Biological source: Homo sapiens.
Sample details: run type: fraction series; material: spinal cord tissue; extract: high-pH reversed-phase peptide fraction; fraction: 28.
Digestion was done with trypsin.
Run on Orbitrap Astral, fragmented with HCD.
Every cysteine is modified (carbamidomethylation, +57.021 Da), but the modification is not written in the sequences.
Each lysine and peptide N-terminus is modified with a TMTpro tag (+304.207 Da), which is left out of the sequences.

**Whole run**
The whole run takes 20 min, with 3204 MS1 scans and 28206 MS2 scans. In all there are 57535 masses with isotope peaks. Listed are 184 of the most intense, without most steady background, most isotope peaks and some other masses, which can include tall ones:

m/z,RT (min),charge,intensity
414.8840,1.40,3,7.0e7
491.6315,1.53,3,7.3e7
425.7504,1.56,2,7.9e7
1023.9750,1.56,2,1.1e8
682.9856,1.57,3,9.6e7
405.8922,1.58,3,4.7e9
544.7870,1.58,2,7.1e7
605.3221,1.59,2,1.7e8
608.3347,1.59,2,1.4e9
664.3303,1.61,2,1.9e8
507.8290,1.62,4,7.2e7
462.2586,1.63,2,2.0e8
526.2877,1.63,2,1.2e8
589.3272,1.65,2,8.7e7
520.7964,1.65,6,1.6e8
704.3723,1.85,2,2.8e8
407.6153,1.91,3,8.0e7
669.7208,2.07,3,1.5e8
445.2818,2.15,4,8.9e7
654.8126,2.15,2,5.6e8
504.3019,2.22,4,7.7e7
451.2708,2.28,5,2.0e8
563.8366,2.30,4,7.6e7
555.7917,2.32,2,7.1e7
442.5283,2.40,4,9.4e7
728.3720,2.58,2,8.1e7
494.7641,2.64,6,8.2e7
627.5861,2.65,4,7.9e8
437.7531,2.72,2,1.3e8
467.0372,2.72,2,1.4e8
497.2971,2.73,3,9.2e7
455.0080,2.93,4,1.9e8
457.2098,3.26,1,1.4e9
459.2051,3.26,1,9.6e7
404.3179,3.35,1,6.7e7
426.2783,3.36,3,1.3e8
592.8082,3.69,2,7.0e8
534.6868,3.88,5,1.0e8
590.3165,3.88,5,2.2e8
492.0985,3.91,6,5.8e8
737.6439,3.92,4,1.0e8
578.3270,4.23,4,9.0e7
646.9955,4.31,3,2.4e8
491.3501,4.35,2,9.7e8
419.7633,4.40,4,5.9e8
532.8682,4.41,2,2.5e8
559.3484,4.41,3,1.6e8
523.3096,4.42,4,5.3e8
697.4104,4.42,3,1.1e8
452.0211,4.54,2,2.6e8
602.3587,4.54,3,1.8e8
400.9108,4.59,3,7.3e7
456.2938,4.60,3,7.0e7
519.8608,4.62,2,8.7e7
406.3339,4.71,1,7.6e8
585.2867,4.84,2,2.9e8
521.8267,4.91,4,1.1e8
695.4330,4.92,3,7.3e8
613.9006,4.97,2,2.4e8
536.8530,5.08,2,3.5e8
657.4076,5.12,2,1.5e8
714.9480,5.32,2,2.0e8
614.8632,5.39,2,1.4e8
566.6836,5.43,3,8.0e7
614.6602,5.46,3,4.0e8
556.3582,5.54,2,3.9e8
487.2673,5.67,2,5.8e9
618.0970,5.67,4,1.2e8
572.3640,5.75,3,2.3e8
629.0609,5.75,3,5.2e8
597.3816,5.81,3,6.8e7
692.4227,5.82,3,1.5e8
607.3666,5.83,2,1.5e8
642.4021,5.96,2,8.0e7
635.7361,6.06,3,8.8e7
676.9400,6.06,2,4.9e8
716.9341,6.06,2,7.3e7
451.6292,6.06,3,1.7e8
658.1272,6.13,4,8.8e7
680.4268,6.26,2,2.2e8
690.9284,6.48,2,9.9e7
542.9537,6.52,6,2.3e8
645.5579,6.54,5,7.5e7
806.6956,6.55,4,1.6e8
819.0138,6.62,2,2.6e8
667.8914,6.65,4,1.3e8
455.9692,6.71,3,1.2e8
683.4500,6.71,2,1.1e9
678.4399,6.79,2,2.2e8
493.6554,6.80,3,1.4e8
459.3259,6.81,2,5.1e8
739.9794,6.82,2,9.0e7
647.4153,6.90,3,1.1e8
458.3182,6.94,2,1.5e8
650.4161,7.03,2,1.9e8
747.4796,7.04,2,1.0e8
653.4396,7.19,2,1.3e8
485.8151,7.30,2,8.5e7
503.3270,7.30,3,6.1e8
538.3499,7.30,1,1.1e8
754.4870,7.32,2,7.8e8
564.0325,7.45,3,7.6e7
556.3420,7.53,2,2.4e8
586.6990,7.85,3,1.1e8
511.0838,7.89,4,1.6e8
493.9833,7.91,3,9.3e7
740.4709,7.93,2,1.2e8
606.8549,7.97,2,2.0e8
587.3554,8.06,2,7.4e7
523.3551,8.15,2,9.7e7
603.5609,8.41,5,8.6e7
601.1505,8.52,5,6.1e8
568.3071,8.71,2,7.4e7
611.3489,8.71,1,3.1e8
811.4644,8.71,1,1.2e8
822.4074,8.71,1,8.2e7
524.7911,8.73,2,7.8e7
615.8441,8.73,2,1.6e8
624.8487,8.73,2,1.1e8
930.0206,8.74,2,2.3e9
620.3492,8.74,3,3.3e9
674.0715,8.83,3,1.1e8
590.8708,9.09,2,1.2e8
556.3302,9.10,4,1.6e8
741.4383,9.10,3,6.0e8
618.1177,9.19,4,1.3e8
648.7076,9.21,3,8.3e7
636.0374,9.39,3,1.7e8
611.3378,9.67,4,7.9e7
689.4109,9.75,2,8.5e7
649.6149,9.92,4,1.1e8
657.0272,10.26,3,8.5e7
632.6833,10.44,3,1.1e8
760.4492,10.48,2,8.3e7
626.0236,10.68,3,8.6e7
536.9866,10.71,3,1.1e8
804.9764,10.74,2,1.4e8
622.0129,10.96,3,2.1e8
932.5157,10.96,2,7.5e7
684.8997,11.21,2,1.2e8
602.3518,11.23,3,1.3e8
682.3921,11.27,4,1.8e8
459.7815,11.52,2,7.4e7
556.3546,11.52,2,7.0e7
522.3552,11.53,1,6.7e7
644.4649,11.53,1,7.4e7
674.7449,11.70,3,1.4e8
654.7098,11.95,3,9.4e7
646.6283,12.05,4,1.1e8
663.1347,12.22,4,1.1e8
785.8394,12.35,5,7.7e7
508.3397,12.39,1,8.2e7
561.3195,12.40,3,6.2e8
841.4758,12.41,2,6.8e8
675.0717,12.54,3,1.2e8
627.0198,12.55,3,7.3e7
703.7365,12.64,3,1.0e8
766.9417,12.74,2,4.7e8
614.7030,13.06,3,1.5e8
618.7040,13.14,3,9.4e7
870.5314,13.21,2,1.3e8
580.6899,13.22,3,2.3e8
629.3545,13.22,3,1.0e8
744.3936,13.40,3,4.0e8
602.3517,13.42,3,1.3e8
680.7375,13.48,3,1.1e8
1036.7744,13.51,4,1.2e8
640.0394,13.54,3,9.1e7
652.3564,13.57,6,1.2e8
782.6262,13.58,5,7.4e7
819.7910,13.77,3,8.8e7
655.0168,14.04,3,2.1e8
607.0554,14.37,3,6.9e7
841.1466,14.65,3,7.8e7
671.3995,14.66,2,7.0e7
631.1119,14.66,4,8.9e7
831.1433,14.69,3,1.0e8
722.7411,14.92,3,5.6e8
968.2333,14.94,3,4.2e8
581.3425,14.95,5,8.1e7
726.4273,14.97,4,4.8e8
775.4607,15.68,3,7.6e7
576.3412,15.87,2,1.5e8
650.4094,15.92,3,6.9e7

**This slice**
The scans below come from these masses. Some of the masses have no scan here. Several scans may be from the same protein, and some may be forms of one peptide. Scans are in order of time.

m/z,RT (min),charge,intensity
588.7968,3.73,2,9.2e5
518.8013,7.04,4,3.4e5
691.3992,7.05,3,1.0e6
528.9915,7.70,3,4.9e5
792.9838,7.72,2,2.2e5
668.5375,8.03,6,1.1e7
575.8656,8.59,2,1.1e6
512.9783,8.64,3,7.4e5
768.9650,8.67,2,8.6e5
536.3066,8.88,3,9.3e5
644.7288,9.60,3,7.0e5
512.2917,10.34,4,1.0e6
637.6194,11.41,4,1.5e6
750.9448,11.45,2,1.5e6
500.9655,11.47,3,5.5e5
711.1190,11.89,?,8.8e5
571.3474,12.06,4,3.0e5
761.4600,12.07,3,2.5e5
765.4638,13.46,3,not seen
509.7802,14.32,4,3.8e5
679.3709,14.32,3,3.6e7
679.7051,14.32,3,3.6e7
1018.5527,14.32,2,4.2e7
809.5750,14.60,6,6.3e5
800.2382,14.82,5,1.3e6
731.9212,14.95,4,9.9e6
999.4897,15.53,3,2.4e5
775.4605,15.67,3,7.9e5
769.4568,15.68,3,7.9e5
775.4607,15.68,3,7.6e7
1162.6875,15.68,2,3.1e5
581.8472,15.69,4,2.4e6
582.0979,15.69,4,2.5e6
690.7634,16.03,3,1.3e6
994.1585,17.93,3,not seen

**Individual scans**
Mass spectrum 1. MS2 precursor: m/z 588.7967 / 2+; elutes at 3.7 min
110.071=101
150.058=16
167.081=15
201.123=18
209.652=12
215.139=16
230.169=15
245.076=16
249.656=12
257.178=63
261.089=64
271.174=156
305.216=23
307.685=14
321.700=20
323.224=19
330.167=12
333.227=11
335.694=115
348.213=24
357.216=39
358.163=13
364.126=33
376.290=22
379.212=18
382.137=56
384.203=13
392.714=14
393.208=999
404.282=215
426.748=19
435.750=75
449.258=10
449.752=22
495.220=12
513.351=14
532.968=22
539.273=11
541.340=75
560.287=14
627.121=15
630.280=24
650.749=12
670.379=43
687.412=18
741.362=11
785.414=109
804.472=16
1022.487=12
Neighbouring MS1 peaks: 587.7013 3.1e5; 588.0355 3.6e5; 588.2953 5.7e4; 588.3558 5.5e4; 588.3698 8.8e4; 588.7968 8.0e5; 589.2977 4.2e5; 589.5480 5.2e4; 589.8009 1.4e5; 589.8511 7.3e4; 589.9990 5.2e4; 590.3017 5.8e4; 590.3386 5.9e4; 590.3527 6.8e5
First choice: VHEDIEM [0.98]
Fragment ions:
ion	m/z
b4^2+	393.208
b1	404.282
b4	785.414
H immonium	110.071
b2	541.340
y2-18	261.089
internal HED	382.137
b3	670.379
internal HED-18	364.126
whole tag	305.216
a1	376.290
b5^2+	449.752
internal ED	245.076
y1	150.058
a2	513.351
b4-18^2+	384.203
internal EDI	358.163
internal HEDI	495.220

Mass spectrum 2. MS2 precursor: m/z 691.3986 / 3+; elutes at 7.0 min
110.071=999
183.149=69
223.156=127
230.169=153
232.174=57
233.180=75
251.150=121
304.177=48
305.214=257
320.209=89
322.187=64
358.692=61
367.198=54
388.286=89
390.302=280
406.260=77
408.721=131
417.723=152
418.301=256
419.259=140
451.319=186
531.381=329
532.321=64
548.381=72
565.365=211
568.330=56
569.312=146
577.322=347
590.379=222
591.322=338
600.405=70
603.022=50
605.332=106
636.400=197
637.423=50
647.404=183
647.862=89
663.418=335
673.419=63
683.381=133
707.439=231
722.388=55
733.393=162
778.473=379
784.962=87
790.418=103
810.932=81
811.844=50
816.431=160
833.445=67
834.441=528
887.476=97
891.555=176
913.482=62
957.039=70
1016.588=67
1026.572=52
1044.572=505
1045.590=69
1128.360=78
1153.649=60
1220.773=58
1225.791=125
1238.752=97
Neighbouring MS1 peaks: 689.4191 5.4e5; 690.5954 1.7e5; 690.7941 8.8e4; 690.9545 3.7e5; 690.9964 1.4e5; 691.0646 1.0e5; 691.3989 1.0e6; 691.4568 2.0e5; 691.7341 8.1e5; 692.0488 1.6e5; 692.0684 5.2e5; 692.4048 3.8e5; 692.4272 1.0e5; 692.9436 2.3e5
First choice: NWQTPLHIAAANK [0.99]
Fragment ions:
ion	m/z
H immonium	110.071
b4	834.441
b6	1044.572
y5	778.473
b7^2+	591.322
whole tag	305.214
y4	707.439
y2	565.365
y3	636.400
y1	451.319
y6	891.555
b3	733.393
b4-18	816.431
b1	419.259
b9^2+	683.381
internal LH-28	223.156
internal LH	251.150
b2	605.332
y9	1238.752
b8^2+	647.862
a6	1016.588
internal PLHIA	532.321
internal HIA	322.187
b5-18	913.482
b6-18	1026.572

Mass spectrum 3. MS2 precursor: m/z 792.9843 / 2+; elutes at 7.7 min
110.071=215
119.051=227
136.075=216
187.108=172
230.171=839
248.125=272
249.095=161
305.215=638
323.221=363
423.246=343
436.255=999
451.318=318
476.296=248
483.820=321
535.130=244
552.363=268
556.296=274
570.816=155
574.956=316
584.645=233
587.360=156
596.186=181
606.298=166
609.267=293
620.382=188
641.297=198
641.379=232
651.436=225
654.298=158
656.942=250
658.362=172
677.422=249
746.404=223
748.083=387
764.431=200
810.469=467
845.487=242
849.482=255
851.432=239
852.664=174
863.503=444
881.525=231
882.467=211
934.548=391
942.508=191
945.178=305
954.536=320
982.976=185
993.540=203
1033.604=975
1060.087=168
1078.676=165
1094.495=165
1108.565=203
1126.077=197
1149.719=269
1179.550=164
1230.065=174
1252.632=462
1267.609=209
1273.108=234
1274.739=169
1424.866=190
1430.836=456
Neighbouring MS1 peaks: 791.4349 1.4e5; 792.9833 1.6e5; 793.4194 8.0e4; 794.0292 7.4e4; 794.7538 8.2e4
First choice: MALGSVAVTK [0.99]
Fragment ions:
ion	m/z
b1	436.255
b8	1033.604
whole tag	305.215
b6	863.503
b7	934.548
y1	451.318
y9	1149.719
y2	552.363
b6-18	845.487
y3	651.436
b5-18	746.404
b5	764.431
b3	620.382
y8	1078.676

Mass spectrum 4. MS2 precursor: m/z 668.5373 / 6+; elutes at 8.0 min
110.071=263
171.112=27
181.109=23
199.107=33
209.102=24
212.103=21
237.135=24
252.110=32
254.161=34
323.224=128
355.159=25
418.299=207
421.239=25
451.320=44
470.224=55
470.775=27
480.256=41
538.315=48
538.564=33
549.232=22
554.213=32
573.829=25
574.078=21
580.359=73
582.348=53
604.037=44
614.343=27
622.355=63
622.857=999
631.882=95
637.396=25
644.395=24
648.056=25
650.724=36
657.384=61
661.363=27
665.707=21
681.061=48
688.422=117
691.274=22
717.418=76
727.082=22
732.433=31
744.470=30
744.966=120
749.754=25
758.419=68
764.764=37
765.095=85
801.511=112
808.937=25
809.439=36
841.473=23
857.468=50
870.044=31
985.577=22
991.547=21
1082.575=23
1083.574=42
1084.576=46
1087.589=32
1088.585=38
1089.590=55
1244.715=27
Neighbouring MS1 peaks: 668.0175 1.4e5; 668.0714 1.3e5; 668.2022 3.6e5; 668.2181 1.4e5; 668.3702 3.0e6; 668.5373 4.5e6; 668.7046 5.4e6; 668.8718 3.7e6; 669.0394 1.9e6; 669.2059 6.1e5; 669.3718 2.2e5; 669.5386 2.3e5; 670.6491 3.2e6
First choice: unknown

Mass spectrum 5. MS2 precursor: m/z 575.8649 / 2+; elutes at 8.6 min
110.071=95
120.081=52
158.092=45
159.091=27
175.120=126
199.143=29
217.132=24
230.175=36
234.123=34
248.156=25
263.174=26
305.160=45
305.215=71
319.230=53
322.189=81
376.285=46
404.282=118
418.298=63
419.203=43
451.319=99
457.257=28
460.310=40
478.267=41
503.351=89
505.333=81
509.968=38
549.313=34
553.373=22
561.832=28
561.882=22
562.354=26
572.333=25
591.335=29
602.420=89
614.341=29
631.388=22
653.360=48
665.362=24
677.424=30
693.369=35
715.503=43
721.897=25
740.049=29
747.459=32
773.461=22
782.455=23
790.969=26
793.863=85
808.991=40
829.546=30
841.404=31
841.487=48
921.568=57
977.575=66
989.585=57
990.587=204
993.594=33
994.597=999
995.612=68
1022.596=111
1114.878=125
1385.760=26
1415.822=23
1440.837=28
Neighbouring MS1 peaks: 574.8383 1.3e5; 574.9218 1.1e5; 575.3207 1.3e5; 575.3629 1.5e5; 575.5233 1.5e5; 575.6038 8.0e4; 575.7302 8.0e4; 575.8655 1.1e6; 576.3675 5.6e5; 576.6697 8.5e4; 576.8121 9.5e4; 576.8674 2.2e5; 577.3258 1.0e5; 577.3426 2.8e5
First choice: VVVLNFR [0.99]
Fragment ions:
ion	m/z
y1	175.120
b1	404.282
b3	602.420
b2	503.351
y2	322.189
whole tag	305.215
F immonium	120.081
a1	376.285
y1-17	158.092
y2-17	305.160
b4	715.503
y3-17	419.203
y4	549.313
y6	747.459
b5	829.546

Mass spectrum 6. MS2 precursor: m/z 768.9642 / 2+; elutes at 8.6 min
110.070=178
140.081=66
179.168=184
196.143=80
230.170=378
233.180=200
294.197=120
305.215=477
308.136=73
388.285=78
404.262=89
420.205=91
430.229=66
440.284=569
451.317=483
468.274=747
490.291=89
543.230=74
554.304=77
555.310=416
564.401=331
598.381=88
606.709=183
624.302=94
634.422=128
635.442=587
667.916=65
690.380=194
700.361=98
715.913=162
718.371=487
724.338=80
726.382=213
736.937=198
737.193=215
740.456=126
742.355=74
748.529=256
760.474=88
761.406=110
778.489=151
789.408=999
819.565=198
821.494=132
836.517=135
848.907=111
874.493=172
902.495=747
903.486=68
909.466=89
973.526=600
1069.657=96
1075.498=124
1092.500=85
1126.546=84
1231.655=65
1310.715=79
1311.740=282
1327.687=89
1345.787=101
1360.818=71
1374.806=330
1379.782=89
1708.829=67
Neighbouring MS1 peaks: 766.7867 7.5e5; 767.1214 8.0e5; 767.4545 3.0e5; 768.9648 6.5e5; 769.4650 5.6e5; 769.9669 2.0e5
First choice: YSYALALK [0.99]
Fragment ions:
ion	m/z
b4	789.408
b5	902.495
b1	468.274
b6	973.526
y3	635.442
a1	440.284
b3	718.371
y1	451.317
whole tag	305.215
b2	555.310
y2	564.401
y4	748.529
y5	819.565
a3	690.380
a5	874.493
b3-18	700.361
y7	1069.657

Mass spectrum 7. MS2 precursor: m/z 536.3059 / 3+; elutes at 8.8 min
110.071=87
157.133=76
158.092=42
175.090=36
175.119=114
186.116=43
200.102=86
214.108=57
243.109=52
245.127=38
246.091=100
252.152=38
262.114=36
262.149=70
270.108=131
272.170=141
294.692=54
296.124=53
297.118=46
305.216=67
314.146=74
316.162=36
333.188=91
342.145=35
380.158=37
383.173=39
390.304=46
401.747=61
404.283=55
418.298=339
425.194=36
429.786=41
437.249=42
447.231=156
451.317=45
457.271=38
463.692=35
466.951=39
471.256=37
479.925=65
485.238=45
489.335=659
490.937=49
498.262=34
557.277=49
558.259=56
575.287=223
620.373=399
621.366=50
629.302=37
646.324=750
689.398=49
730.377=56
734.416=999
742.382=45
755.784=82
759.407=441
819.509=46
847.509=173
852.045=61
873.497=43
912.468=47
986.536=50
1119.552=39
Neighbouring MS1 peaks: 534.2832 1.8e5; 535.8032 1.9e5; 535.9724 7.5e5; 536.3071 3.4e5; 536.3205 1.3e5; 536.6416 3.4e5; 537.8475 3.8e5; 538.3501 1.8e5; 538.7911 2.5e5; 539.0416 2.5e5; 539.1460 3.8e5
First choice: LAMNILAQNASR isolated at M+1 [0.99]
Fragment ions:
ion	m/z
b4	734.416
y6	646.324
b2	489.335
y7	759.407
b3	620.373
b1	418.298
y5	575.287
b5	847.509
y4	447.231
y1	175.119
internal MN	246.091
y3	333.188
internal AQ	200.102
internal AQN	314.146
y2	262.149
whole tag	305.216
y5-17	558.259
internal QN	243.109
y9	986.536
y5-18	557.277
a1	390.304
a5	819.509
y7-17	742.382
y1-17	158.092
y2-17	245.127
y6-17	629.302
y3-17	316.162

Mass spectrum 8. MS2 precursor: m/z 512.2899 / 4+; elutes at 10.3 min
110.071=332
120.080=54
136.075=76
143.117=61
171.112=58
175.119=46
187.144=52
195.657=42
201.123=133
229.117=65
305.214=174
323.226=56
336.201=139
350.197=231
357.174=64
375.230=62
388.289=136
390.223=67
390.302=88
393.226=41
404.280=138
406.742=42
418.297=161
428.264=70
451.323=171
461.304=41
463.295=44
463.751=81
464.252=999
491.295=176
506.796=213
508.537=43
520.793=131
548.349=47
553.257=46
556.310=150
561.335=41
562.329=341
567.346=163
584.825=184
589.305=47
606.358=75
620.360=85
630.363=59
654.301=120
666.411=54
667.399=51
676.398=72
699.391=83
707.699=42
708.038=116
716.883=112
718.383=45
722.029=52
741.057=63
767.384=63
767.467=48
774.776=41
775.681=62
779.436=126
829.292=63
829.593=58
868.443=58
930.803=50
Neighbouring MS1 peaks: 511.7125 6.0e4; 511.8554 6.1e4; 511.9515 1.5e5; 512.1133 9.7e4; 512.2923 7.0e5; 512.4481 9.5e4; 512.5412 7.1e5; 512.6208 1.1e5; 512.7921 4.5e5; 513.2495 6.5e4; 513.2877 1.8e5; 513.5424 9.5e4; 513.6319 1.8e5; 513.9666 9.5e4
First choice: WAHLDIAGVMT[Dehydrated]NK [0.70] / other [0.30]
Fragment ions:
ion	m/z
b5^2+	464.252
b2	562.329
H immonium	110.071
b3^2+	350.197
b8^2+	584.825
b1	491.295
whole tag	305.214
y1	451.323
b7^2+	556.310
internal LD-28	201.123
b6^2+	520.793
y4	779.436
b3	699.391
y4^2+	390.223
internal LD	229.117
internal DIAG	357.174
a1	463.295
b4^2+	406.742

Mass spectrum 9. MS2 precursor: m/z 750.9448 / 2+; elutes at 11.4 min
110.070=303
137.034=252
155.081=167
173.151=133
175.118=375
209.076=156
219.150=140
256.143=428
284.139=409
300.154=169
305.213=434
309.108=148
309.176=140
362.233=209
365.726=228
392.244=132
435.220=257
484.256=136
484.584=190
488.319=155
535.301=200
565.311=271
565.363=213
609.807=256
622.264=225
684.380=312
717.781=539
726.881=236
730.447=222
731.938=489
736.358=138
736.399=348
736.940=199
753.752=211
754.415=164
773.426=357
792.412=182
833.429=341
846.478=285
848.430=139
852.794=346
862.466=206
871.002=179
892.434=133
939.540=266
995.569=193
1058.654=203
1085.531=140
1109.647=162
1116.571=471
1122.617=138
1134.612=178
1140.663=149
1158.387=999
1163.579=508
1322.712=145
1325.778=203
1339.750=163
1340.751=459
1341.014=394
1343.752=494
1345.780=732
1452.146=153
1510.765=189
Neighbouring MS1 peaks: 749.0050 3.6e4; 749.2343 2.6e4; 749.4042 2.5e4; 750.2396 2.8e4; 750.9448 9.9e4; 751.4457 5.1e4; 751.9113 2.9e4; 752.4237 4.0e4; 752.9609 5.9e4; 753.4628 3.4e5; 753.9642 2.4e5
First choice: SGLPAPWISLR [0.90]
Fragment ions:
ion	m/z
whole tag	305.213
y1	175.118
y8	939.540
b5	730.447
b7-18	995.569
y6-17	754.415
y10	1109.647
y4	488.319
b1	392.244

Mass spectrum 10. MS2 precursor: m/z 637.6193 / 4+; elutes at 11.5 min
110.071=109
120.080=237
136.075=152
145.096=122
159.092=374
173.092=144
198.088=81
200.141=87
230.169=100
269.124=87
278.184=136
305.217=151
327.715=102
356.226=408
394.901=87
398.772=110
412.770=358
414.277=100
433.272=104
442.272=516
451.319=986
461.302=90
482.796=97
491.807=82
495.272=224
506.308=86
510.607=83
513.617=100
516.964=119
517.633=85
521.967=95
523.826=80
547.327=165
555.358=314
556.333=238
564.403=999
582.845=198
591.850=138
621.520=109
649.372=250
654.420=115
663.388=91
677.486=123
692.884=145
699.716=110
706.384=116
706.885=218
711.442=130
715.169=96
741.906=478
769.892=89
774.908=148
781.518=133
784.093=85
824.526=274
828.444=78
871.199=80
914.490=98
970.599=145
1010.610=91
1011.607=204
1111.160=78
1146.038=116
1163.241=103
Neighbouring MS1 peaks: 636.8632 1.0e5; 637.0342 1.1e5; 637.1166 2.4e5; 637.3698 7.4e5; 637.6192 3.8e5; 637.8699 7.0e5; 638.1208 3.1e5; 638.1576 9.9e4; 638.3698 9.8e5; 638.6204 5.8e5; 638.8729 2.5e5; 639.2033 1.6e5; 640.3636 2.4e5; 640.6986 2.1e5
First choice: HLVGLWTADNATATNLLK isolated at M+1 [0.99]
Fragment ions:
ion	m/z
y2	564.403
y1	451.319
b1	442.272
b11^2+	741.906
b4^2+	356.226
W immonium	159.092
b5^2+	412.770
b2	555.358
b5	824.526
b9^2+	649.372
b7^2+	556.333
b10^2+ isotope	706.885
b6 isotope	1011.607
b8-18^2+	582.845
b7-18^2+	547.327
internal TA	173.092
b8^2+	591.850
b2^2+	278.184
b4	711.442
y3	677.486
internal TA-28	145.096
b10^2+	706.384
b3	654.420
H immonium	110.071
b3^2+	327.715
a1	414.277
b6	1010.610
y7-18^2+	523.826

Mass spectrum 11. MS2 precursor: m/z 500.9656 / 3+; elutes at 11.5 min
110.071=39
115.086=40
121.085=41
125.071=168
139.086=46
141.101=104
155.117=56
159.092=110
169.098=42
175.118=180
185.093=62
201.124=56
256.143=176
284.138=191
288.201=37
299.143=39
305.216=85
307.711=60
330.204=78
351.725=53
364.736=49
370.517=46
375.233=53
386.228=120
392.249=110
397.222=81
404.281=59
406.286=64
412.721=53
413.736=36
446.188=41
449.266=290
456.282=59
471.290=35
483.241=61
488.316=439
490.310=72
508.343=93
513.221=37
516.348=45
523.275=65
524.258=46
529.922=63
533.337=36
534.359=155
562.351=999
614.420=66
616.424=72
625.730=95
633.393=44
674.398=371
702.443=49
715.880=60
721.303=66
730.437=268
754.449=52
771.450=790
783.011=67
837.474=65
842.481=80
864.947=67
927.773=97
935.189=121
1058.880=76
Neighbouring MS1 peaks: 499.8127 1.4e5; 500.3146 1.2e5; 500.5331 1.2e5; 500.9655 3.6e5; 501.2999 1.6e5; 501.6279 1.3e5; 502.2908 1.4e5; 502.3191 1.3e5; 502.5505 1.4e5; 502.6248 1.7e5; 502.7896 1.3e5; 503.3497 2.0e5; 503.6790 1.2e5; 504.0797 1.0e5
The same neutral mass as scan 9, in a different charge state and at about the same time. The peaks in common include that scan's b1, b5, y1 and y4.
First choice: SGLPAPWISLR [0.99]
Fragment ions:
ion	m/z
b3	562.351
y6	771.450
y4	488.316
y5	674.398
b2	449.266
b5	730.437
internal PW	284.138
y1	175.118
internal PW-28	256.143
a3	534.359
y6^2+	386.228
b1	392.249
W immonium	159.092
internal PA-28	141.101
whole tag	305.216
internal PWI	397.222
y7	842.481
internal IS	201.124
y3	375.233
a5	702.443
internal PA	169.098
y2	288.201
y4-17	471.290

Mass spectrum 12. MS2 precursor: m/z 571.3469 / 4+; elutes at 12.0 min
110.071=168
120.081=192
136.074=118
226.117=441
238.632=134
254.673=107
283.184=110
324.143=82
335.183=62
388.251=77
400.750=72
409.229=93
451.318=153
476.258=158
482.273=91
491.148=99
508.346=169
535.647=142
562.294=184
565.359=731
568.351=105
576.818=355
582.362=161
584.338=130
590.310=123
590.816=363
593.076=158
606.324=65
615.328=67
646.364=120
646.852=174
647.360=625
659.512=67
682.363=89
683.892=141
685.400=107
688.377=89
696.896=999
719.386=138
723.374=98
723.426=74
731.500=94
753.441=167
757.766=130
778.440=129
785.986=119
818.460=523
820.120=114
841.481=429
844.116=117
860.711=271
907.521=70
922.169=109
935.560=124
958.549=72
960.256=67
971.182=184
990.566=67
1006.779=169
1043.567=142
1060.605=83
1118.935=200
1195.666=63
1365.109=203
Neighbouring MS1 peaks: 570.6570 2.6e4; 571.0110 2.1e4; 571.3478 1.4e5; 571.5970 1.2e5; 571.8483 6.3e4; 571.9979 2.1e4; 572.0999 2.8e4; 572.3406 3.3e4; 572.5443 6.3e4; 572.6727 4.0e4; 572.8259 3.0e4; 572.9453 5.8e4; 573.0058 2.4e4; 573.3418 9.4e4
First choice: IEDGVPQHLVLVLGGK [0.99]
Fragment ions:
ion	m/z
b10^2+	696.896
y3	565.359
b9^2+	647.360
b5	818.460
internal PQ	226.117
b8^2+	590.816
y2	508.346
H immonium	110.071
b11^2+	753.441
internal PQHL	476.258
y1	451.318
b7	1043.567
b4	719.386
y3^2+	283.184
y2^2+	254.673
b10-17^2+	688.377
b15-18^2+	907.521

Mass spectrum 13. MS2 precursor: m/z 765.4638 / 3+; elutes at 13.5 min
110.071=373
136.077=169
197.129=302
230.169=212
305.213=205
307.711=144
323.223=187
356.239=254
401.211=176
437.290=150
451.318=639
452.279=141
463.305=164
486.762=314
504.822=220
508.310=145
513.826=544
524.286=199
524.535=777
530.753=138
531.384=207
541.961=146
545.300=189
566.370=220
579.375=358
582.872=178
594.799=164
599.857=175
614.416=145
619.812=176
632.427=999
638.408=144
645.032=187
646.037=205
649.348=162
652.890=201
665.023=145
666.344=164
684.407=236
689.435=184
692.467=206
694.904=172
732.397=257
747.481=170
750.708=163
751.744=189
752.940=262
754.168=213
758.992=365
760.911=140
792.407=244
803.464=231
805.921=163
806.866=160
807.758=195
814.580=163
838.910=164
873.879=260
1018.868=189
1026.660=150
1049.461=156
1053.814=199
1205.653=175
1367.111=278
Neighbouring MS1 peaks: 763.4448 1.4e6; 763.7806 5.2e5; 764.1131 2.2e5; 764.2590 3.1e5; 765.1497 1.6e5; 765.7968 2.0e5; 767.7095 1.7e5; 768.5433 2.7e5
First choice: LLTPITTLTSEQIQK [0.75] / other [0.25]
Fragment ions:
ion	m/z
b3	632.427
y1	451.318
y2	579.375
b2	531.384
whole tag	305.213
b3-18	614.416

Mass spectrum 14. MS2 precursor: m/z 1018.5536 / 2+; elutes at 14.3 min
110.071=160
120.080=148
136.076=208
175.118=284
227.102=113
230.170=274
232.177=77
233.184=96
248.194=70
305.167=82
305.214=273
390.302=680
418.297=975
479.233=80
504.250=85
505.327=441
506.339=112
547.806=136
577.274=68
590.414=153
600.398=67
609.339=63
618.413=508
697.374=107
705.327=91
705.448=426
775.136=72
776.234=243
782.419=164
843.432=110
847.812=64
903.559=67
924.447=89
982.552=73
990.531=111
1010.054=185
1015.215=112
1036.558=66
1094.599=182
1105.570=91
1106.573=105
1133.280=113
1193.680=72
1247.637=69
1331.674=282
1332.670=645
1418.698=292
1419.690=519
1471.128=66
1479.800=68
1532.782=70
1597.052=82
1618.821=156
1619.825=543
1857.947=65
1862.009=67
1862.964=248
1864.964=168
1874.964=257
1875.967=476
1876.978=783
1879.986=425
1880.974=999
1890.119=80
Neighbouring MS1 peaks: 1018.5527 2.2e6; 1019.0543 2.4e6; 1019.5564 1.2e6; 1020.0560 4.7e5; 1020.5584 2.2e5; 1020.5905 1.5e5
First choice: ISLSPEYVFSVSTFR [0.99]
Fragment ions:
ion	m/z
b1	418.297
a1	390.302
b3	618.413
b2	505.327
b4	705.448
y12	1418.698
y1	175.118
y11	1331.674
whole tag	305.214
Y immonium	136.076
precursor-17^2+	1010.054
b7	1094.599
y14	1618.821
a3	590.414
F immonium	120.080
y7	843.432
y9 isotope	1106.573
y9	1105.570
b8	1193.680
b14	1862.009
b3-18	600.398
y5	609.339

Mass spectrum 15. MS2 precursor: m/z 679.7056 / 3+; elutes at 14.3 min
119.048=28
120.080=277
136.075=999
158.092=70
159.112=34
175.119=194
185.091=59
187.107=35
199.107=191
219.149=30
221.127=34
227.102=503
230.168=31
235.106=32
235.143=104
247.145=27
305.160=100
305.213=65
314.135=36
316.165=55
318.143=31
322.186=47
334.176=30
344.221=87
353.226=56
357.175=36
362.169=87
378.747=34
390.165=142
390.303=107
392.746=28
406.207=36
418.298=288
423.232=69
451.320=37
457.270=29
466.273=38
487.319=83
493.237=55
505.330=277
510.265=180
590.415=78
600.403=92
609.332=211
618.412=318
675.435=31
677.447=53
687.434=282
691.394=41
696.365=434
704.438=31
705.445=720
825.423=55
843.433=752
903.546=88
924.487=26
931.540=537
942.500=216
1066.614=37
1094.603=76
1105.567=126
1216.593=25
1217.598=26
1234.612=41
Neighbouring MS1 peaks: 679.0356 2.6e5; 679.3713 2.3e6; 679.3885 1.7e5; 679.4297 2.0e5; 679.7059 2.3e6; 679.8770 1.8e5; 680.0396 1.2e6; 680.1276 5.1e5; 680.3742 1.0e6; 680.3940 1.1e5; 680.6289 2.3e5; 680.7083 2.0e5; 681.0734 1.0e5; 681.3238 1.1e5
First choice: ISLSPEYVFSVSTFR isolated at M+1 [0.99]
Fragment ions:
ion	m/z
Y immonium	136.075
y7	843.433
b4	705.445
b6	931.540
internal PE	227.102
y6	696.365
b3	618.412
b1	418.298
b4-18	687.434
F immonium	120.080
b2	505.330
y8	942.500
y5	609.332
y1	175.119
internal PE-28	199.107
y4	510.265
internal PEY	390.165
y9	1105.567
a1	390.303
y2-17	305.160
b3-18	600.403
a6	903.546
b2-18	487.319
a3	590.415
b7	1094.603
y1-17	158.092
y3	423.232
whole tag	305.213
internal SP	185.091
y7-18	825.423
y4-17	493.237
internal VFS-18	316.165
a4	677.447
y2	322.186
y10	1234.612
a7	1066.614
internal SPE	314.135
y3-17	406.207
internal SV	187.107
internal SV-28	159.112
internal FS	235.106
internal VF-28	219.149
internal VFS	334.176
internal VF	247.145
y10-18 isotope	1217.598
y8-18	924.487
y10-18	1216.593

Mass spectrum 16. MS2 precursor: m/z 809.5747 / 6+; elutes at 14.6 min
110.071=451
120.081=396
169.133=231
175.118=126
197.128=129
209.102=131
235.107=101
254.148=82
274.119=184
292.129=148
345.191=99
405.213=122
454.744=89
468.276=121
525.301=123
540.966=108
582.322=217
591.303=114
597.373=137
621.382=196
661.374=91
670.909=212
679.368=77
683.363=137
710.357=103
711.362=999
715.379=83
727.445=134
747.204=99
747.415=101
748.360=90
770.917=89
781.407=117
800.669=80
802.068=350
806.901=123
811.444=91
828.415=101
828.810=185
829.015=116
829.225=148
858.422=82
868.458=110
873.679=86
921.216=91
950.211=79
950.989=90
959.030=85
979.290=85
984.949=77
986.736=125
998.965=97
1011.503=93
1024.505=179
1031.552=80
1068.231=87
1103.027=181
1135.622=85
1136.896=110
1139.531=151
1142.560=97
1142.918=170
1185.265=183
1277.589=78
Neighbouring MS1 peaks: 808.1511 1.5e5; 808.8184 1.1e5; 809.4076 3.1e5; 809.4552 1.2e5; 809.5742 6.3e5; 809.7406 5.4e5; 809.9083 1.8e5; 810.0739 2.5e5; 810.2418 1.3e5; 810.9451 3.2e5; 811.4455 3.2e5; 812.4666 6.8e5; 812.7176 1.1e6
First choice: YGGEPVGSFVQPCLRPLMPAIAHALFMDITHDNECPIVHR isolated at M+3 [0.90]
Fragment ions:
ion	m/z
b4	711.362
H immonium	110.071
F immonium	120.081
b3	582.322
y5	621.382
internal GSF-18	274.119
y18^2+	1103.027
y8	1024.505
y9	1139.531
internal GSF	292.129
a4	683.363
y1	175.118
b2	525.301
b1	468.276
y6	781.407
y16^2+	998.965
internal PVG	254.148

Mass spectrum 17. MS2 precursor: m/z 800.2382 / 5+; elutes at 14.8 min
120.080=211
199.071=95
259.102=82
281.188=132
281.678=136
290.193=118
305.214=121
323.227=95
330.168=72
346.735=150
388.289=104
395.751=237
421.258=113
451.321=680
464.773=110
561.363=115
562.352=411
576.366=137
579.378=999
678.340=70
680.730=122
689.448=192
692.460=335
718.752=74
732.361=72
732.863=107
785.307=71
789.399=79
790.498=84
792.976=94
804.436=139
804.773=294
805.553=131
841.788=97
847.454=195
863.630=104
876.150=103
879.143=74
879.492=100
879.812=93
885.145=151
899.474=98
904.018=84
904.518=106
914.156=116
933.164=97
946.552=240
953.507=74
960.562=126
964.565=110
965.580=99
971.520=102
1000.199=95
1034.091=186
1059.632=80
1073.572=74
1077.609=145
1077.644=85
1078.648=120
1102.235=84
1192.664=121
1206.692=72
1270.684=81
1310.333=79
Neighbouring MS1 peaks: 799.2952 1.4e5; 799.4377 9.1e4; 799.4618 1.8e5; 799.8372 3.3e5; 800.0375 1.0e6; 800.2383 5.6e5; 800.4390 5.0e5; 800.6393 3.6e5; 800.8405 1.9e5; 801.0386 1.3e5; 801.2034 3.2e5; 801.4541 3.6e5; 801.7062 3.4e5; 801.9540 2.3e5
First choice: LTGLTSSIPEM[Oxidation]ILGHLFSQEELSGNSELIQK isolated at M+1 [0.75] / LTGLTSSIP[Oxidation]EMILGHLFSQEELSGNSELIQK isolated at M+1 [0.15]
Fragment ions (best match):
ion	m/z
y2	579.378
y1	451.321
y2-17	562.352
y3	692.460
b7-18	946.552
F immonium	120.080
b4	689.448
y3^2+	346.735
b3	576.366
y2-17^2+	281.678
y4	805.553
whole tag	305.214
b8 isotope	1078.648
y2^2+	290.193
y2-18	561.363
internal ILGH	421.258
b7	964.565
b8	1077.644
b5	790.498
internal SGN	259.102
b8-18	1059.632
internal ELS	330.168

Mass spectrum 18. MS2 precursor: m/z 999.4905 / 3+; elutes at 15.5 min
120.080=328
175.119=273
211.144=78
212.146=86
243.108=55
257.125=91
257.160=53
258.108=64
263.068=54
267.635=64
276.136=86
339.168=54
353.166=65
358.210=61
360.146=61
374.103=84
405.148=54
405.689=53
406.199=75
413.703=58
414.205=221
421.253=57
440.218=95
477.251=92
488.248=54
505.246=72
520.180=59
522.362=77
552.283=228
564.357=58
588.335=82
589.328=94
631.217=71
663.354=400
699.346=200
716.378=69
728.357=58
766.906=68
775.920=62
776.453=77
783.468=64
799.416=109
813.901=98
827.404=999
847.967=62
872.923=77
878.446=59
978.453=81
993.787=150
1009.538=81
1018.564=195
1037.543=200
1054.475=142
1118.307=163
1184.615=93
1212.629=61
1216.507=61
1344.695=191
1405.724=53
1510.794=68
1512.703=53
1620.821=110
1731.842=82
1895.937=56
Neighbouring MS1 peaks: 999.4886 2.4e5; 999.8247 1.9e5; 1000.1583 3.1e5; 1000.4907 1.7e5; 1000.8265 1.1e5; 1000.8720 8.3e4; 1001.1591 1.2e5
First choice: SCFQPLFQFEDM[Oxidation]QEIIQNFVR [0.99]
Fragment ions:
ion	m/z
b4	827.404
y5	663.354
F immonium	120.080
y1	175.119
b2	552.283
b3	699.346
b6	1037.543
y8	1018.564
y11-64	1344.695
b7	1184.615
internal FQ	276.136
internal PL	211.144
y6	776.453
internal QE	258.108
internal PLF	358.210
y3	421.253
y15-64	1895.937
internal QN	243.108
internal DM[Oxidation]	263.068
y2-17	257.160

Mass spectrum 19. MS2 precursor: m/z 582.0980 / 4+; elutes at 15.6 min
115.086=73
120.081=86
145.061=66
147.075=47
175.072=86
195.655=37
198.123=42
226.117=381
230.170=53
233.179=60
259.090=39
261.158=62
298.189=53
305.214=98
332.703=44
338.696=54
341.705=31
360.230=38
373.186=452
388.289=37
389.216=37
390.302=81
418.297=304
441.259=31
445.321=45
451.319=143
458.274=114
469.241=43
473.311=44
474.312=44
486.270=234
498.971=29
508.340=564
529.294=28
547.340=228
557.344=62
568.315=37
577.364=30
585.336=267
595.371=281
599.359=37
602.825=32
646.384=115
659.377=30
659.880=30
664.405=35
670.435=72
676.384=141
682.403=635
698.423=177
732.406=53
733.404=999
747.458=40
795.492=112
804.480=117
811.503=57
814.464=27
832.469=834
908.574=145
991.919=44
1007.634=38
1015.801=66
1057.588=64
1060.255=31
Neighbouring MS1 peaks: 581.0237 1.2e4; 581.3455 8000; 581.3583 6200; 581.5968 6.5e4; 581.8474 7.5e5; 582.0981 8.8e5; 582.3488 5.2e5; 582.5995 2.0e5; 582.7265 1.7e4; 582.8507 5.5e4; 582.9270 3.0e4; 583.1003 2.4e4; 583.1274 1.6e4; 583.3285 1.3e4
First choice: IEEGVPQFLVLISSGK isolated at M+1 [0.99]
Fragment ions:
ion	m/z
b4	733.404
b5	832.469
y4	682.403
y2	508.340
internal PQF	373.186
internal PQ	226.117
b1	418.297
y3	595.371
internal PQFLV	585.336
internal PQFL	486.270
b2	547.340
y10^2+	698.423
y6	908.574
y1	451.319
b3	676.384
a5	804.480
y5	795.492
whole tag	305.214
internal SS	175.072
F immonium	120.081
a1	390.302
internal SG	145.061
b7	1057.588
internal FL	261.158
y3^2+	298.189
internal SS-28	147.075
y4-18^2+	332.703
internal FLVL	473.311
internal PQ-28	198.123
internal EE	259.090
internal FLV	360.230
y7	1007.634
internal QFL	389.216
y4^2+	341.705
y3-18	577.364
b5-18	814.464

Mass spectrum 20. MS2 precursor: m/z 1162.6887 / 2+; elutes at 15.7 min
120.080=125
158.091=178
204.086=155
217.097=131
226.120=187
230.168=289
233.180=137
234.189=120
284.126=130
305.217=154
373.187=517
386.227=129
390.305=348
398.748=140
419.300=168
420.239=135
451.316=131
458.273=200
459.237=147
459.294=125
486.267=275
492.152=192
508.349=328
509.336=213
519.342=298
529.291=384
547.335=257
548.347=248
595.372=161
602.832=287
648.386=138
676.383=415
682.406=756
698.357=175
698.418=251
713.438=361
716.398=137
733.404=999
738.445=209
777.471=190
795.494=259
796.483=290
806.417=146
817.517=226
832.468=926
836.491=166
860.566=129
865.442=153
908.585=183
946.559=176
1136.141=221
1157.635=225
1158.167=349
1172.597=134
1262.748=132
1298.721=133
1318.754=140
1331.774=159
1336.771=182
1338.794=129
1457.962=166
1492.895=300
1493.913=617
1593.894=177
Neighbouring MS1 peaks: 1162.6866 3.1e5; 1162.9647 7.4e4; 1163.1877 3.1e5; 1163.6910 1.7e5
First choice: IEEGVPQFLVLISSGK [0.99]
Fragment ions:
ion	m/z
b4	733.404
b5	832.468
y4	682.406
internal PQF	373.187
b3	676.383
a1	390.305
y2	508.349
y11	1492.895
a2	519.342
y12^2+	796.483
internal PQFL	486.267
y5	795.494
b2	547.335
y10^2+	698.418
y11-17^2+	738.445
y5-18	777.471
internal PQ	226.120
y6	908.585
y3	595.372
a3	648.386
y1	451.316
F immonium	120.080

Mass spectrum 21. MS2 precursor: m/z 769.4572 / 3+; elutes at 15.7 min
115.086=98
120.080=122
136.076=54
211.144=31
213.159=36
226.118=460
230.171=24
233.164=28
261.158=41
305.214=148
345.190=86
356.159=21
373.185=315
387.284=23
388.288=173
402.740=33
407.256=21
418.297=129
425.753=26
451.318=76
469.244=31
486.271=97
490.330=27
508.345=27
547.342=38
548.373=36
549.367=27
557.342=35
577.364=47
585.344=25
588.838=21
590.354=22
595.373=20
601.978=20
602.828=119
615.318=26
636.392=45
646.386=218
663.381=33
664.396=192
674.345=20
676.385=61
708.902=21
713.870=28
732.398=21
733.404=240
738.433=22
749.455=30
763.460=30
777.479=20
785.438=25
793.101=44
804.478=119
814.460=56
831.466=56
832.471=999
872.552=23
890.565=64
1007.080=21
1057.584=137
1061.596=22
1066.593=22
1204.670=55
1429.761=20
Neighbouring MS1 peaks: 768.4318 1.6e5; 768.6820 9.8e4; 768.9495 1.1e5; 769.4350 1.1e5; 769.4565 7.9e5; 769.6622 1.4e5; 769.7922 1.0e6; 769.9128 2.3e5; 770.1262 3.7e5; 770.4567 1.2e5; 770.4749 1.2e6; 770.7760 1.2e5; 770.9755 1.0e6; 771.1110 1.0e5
Compared with scan 20, this peptide measures about 18.01 Da lighter. The peaks in common include scan 20's b2, b3, b4, b5, y1, y2 and y3. Shifted by that mass: scan 20's y4 to 664.396, y5 to 777.479, y6 to 890.565.
First choice: IEEGVPQFLVLIS[Dehydrated]SGK [0.60] / IEEGVPQFLVLISS[Dehydrated]GK [0.25]
Fragment ions (best match):
ion	m/z
b5	832.471
internal PQ	226.118
internal PQF	373.185
b4	733.404
y4-18	646.386
y4	664.396
whole tag	305.214
b7	1057.584
b1	418.297
F immonium	120.080
a5	804.478
internal PQFL	486.271
y1	451.318
y6	890.565
b3	676.385
b5-18	814.460
b8	1204.670
y3-18	577.364
internal FL	261.158
b2	547.342
internal LV	213.159
precursor-18^3+	763.460
internal FL-28	233.164
y2	508.345
y2-18	490.330
y6-18	872.552
y5	777.479
y3	595.373

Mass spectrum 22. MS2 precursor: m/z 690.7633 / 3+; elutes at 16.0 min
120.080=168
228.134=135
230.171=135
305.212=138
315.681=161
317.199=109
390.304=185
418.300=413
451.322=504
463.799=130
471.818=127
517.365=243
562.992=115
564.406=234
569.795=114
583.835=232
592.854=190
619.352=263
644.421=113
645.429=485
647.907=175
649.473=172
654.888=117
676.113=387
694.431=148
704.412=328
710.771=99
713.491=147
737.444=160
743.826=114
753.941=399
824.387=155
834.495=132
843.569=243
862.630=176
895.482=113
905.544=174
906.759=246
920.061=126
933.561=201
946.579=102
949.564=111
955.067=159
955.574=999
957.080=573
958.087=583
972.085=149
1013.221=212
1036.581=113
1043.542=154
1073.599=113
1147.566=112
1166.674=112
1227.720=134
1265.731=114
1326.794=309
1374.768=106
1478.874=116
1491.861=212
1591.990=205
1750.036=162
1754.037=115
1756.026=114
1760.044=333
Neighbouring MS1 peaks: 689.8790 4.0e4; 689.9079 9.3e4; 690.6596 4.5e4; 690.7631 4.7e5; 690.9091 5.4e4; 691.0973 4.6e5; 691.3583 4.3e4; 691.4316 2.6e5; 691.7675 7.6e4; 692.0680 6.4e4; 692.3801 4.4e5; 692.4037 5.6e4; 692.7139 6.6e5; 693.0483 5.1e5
First choice: IVQVVTAEAVAVLK, carrying a sodium ion in place of a proton (+21.982 Da) at an undetermined site [0.90]
Fragment ions:
ion	m/z
y1	451.322
b3	645.429
b1	418.300
y10	1326.794
b2	517.365
b5	843.569
y2	564.406
a1	390.304
y9	1227.720
y10-18^2+	654.888
b8	1166.674

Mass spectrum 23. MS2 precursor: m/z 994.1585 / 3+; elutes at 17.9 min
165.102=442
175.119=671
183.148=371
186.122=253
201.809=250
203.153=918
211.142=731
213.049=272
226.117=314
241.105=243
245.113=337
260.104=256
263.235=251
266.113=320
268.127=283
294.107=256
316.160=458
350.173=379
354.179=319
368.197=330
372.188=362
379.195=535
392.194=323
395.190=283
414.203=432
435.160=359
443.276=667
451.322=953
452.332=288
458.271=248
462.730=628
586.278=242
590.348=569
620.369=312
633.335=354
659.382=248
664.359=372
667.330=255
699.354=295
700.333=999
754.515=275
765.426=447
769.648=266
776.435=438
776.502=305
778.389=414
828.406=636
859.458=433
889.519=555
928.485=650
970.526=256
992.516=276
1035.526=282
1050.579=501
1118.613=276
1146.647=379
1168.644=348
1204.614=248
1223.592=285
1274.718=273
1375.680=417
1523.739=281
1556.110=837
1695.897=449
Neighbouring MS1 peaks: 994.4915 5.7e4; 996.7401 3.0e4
Relative to scan 18, the neutral mass is about 16.00 Da lighter. The peaks in common include that scan's b3, y1 and y6.
First choice: SCFQPLFQFEDMQEIIQNFVR [0.90]
Fragment ions:
ion	m/z
y1	175.119
y7	889.519
y6	776.435
y11-17	1375.680
y9	1146.647
b3	699.354

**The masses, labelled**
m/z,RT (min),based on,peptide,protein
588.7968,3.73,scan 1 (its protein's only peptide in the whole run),VHEDIEM,SLC1A2 (rests on one peptide)
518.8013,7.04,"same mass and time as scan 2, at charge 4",NWQTPLHIAAANK,ANKRD28
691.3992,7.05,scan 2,NWQTPLHIAAANK,ANKRD28
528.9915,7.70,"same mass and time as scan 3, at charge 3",MALGSVAVTK,TAGLN3
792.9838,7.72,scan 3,MALGSVAVTK,TAGLN3
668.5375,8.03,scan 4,no label,-
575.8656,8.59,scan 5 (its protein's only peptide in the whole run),VVVLNFR,PCOLCE2 (rests on one peptide)
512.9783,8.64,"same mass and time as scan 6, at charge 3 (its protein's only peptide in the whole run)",YSYALALK,NUDT5 (rests on one peptide)
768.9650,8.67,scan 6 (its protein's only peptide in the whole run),YSYALALK,NUDT5 (rests on one peptide)
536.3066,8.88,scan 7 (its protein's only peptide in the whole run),LAMNILAQNASR isolated at M+1,PLCB3 (rests on one peptide)
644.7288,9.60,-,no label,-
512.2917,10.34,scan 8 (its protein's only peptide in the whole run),WAHLDIAGVMT[Dehydrated]NK (uncertain),"LAP3, if the peptide is right (rests on one peptide)"
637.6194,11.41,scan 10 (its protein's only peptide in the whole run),HLVGLWTADNATATNLLK isolated at M+1,DNAJC13 (rests on one peptide)
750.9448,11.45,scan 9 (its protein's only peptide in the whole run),SGLPAPWISLR,FCGRT (rests on one peptide)
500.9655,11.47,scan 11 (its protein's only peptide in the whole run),SGLPAPWISLR,FCGRT (rests on one peptide)
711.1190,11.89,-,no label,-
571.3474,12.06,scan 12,IEDGVPQHLVLVLGGK,COL6A3
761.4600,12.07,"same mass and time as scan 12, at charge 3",IEDGVPQHLVLVLGGK,COL6A3
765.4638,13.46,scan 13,LLTPITTLTSEQIQK (uncertain),"COL6A3, if the peptide is right"
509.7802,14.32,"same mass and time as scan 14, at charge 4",ISLSPEYVFSVSTFR,COL6A3
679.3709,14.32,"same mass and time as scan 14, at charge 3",ISLSPEYVFSVSTFR,COL6A3
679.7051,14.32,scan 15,ISLSPEYVFSVSTFR isolated at M+1,COL6A3
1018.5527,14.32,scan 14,ISLSPEYVFSVSTFR,COL6A3
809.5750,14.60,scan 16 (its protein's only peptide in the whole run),YGGEPVGSFVQPCLRPLMPAIAHALFMDITHDNECPIVHR isolated at M+3,AGL (rests on one peptide)
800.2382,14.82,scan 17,LTGLTSSIPEM[Oxidation]ILGHLFSQEELSGNSELIQK isolated at M+1 (site uncertain),NDRG2
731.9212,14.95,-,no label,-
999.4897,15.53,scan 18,SCFQPLFQFEDM[Oxidation]QEIIQNFVR,NDRG2
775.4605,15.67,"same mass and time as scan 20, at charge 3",IEEGVPQFLVLISSGK,COL6A3
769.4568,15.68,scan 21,IEEGVPQFLVLIS[Dehydrated]SGK (site uncertain),COL6A3
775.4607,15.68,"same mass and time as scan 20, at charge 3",IEEGVPQFLVLISSGK,COL6A3
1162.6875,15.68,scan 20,IEEGVPQFLVLISSGK,COL6A3
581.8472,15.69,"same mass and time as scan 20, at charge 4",IEEGVPQFLVLISSGK,COL6A3
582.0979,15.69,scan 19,IEEGVPQFLVLISSGK isolated at M+1,COL6A3
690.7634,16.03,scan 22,"IVQVVTAEAVAVLK and a sodium ion in place of a proton (+21.982 Da), position not fixed by the fragments",MAP2
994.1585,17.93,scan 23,SCFQPLFQFEDMQEIIQNFVR,NDRG2

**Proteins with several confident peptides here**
- Scans 12, 14, 15, 19, 20 and 21: 3 peptides of Collagen alpha-3(VI) chain (COL6A3, P12111). These scans cover residues 1332-1347, 1381-1395 and 1536-1551 of its 3177 residues. Scan 13 may belong here too.
- Scans 17, 18 and 23: 2 peptides of Protein NDRG2 (NDRG2, Q9UN36). These scans cover residues 77-97 and 186-216 of its 371 residues.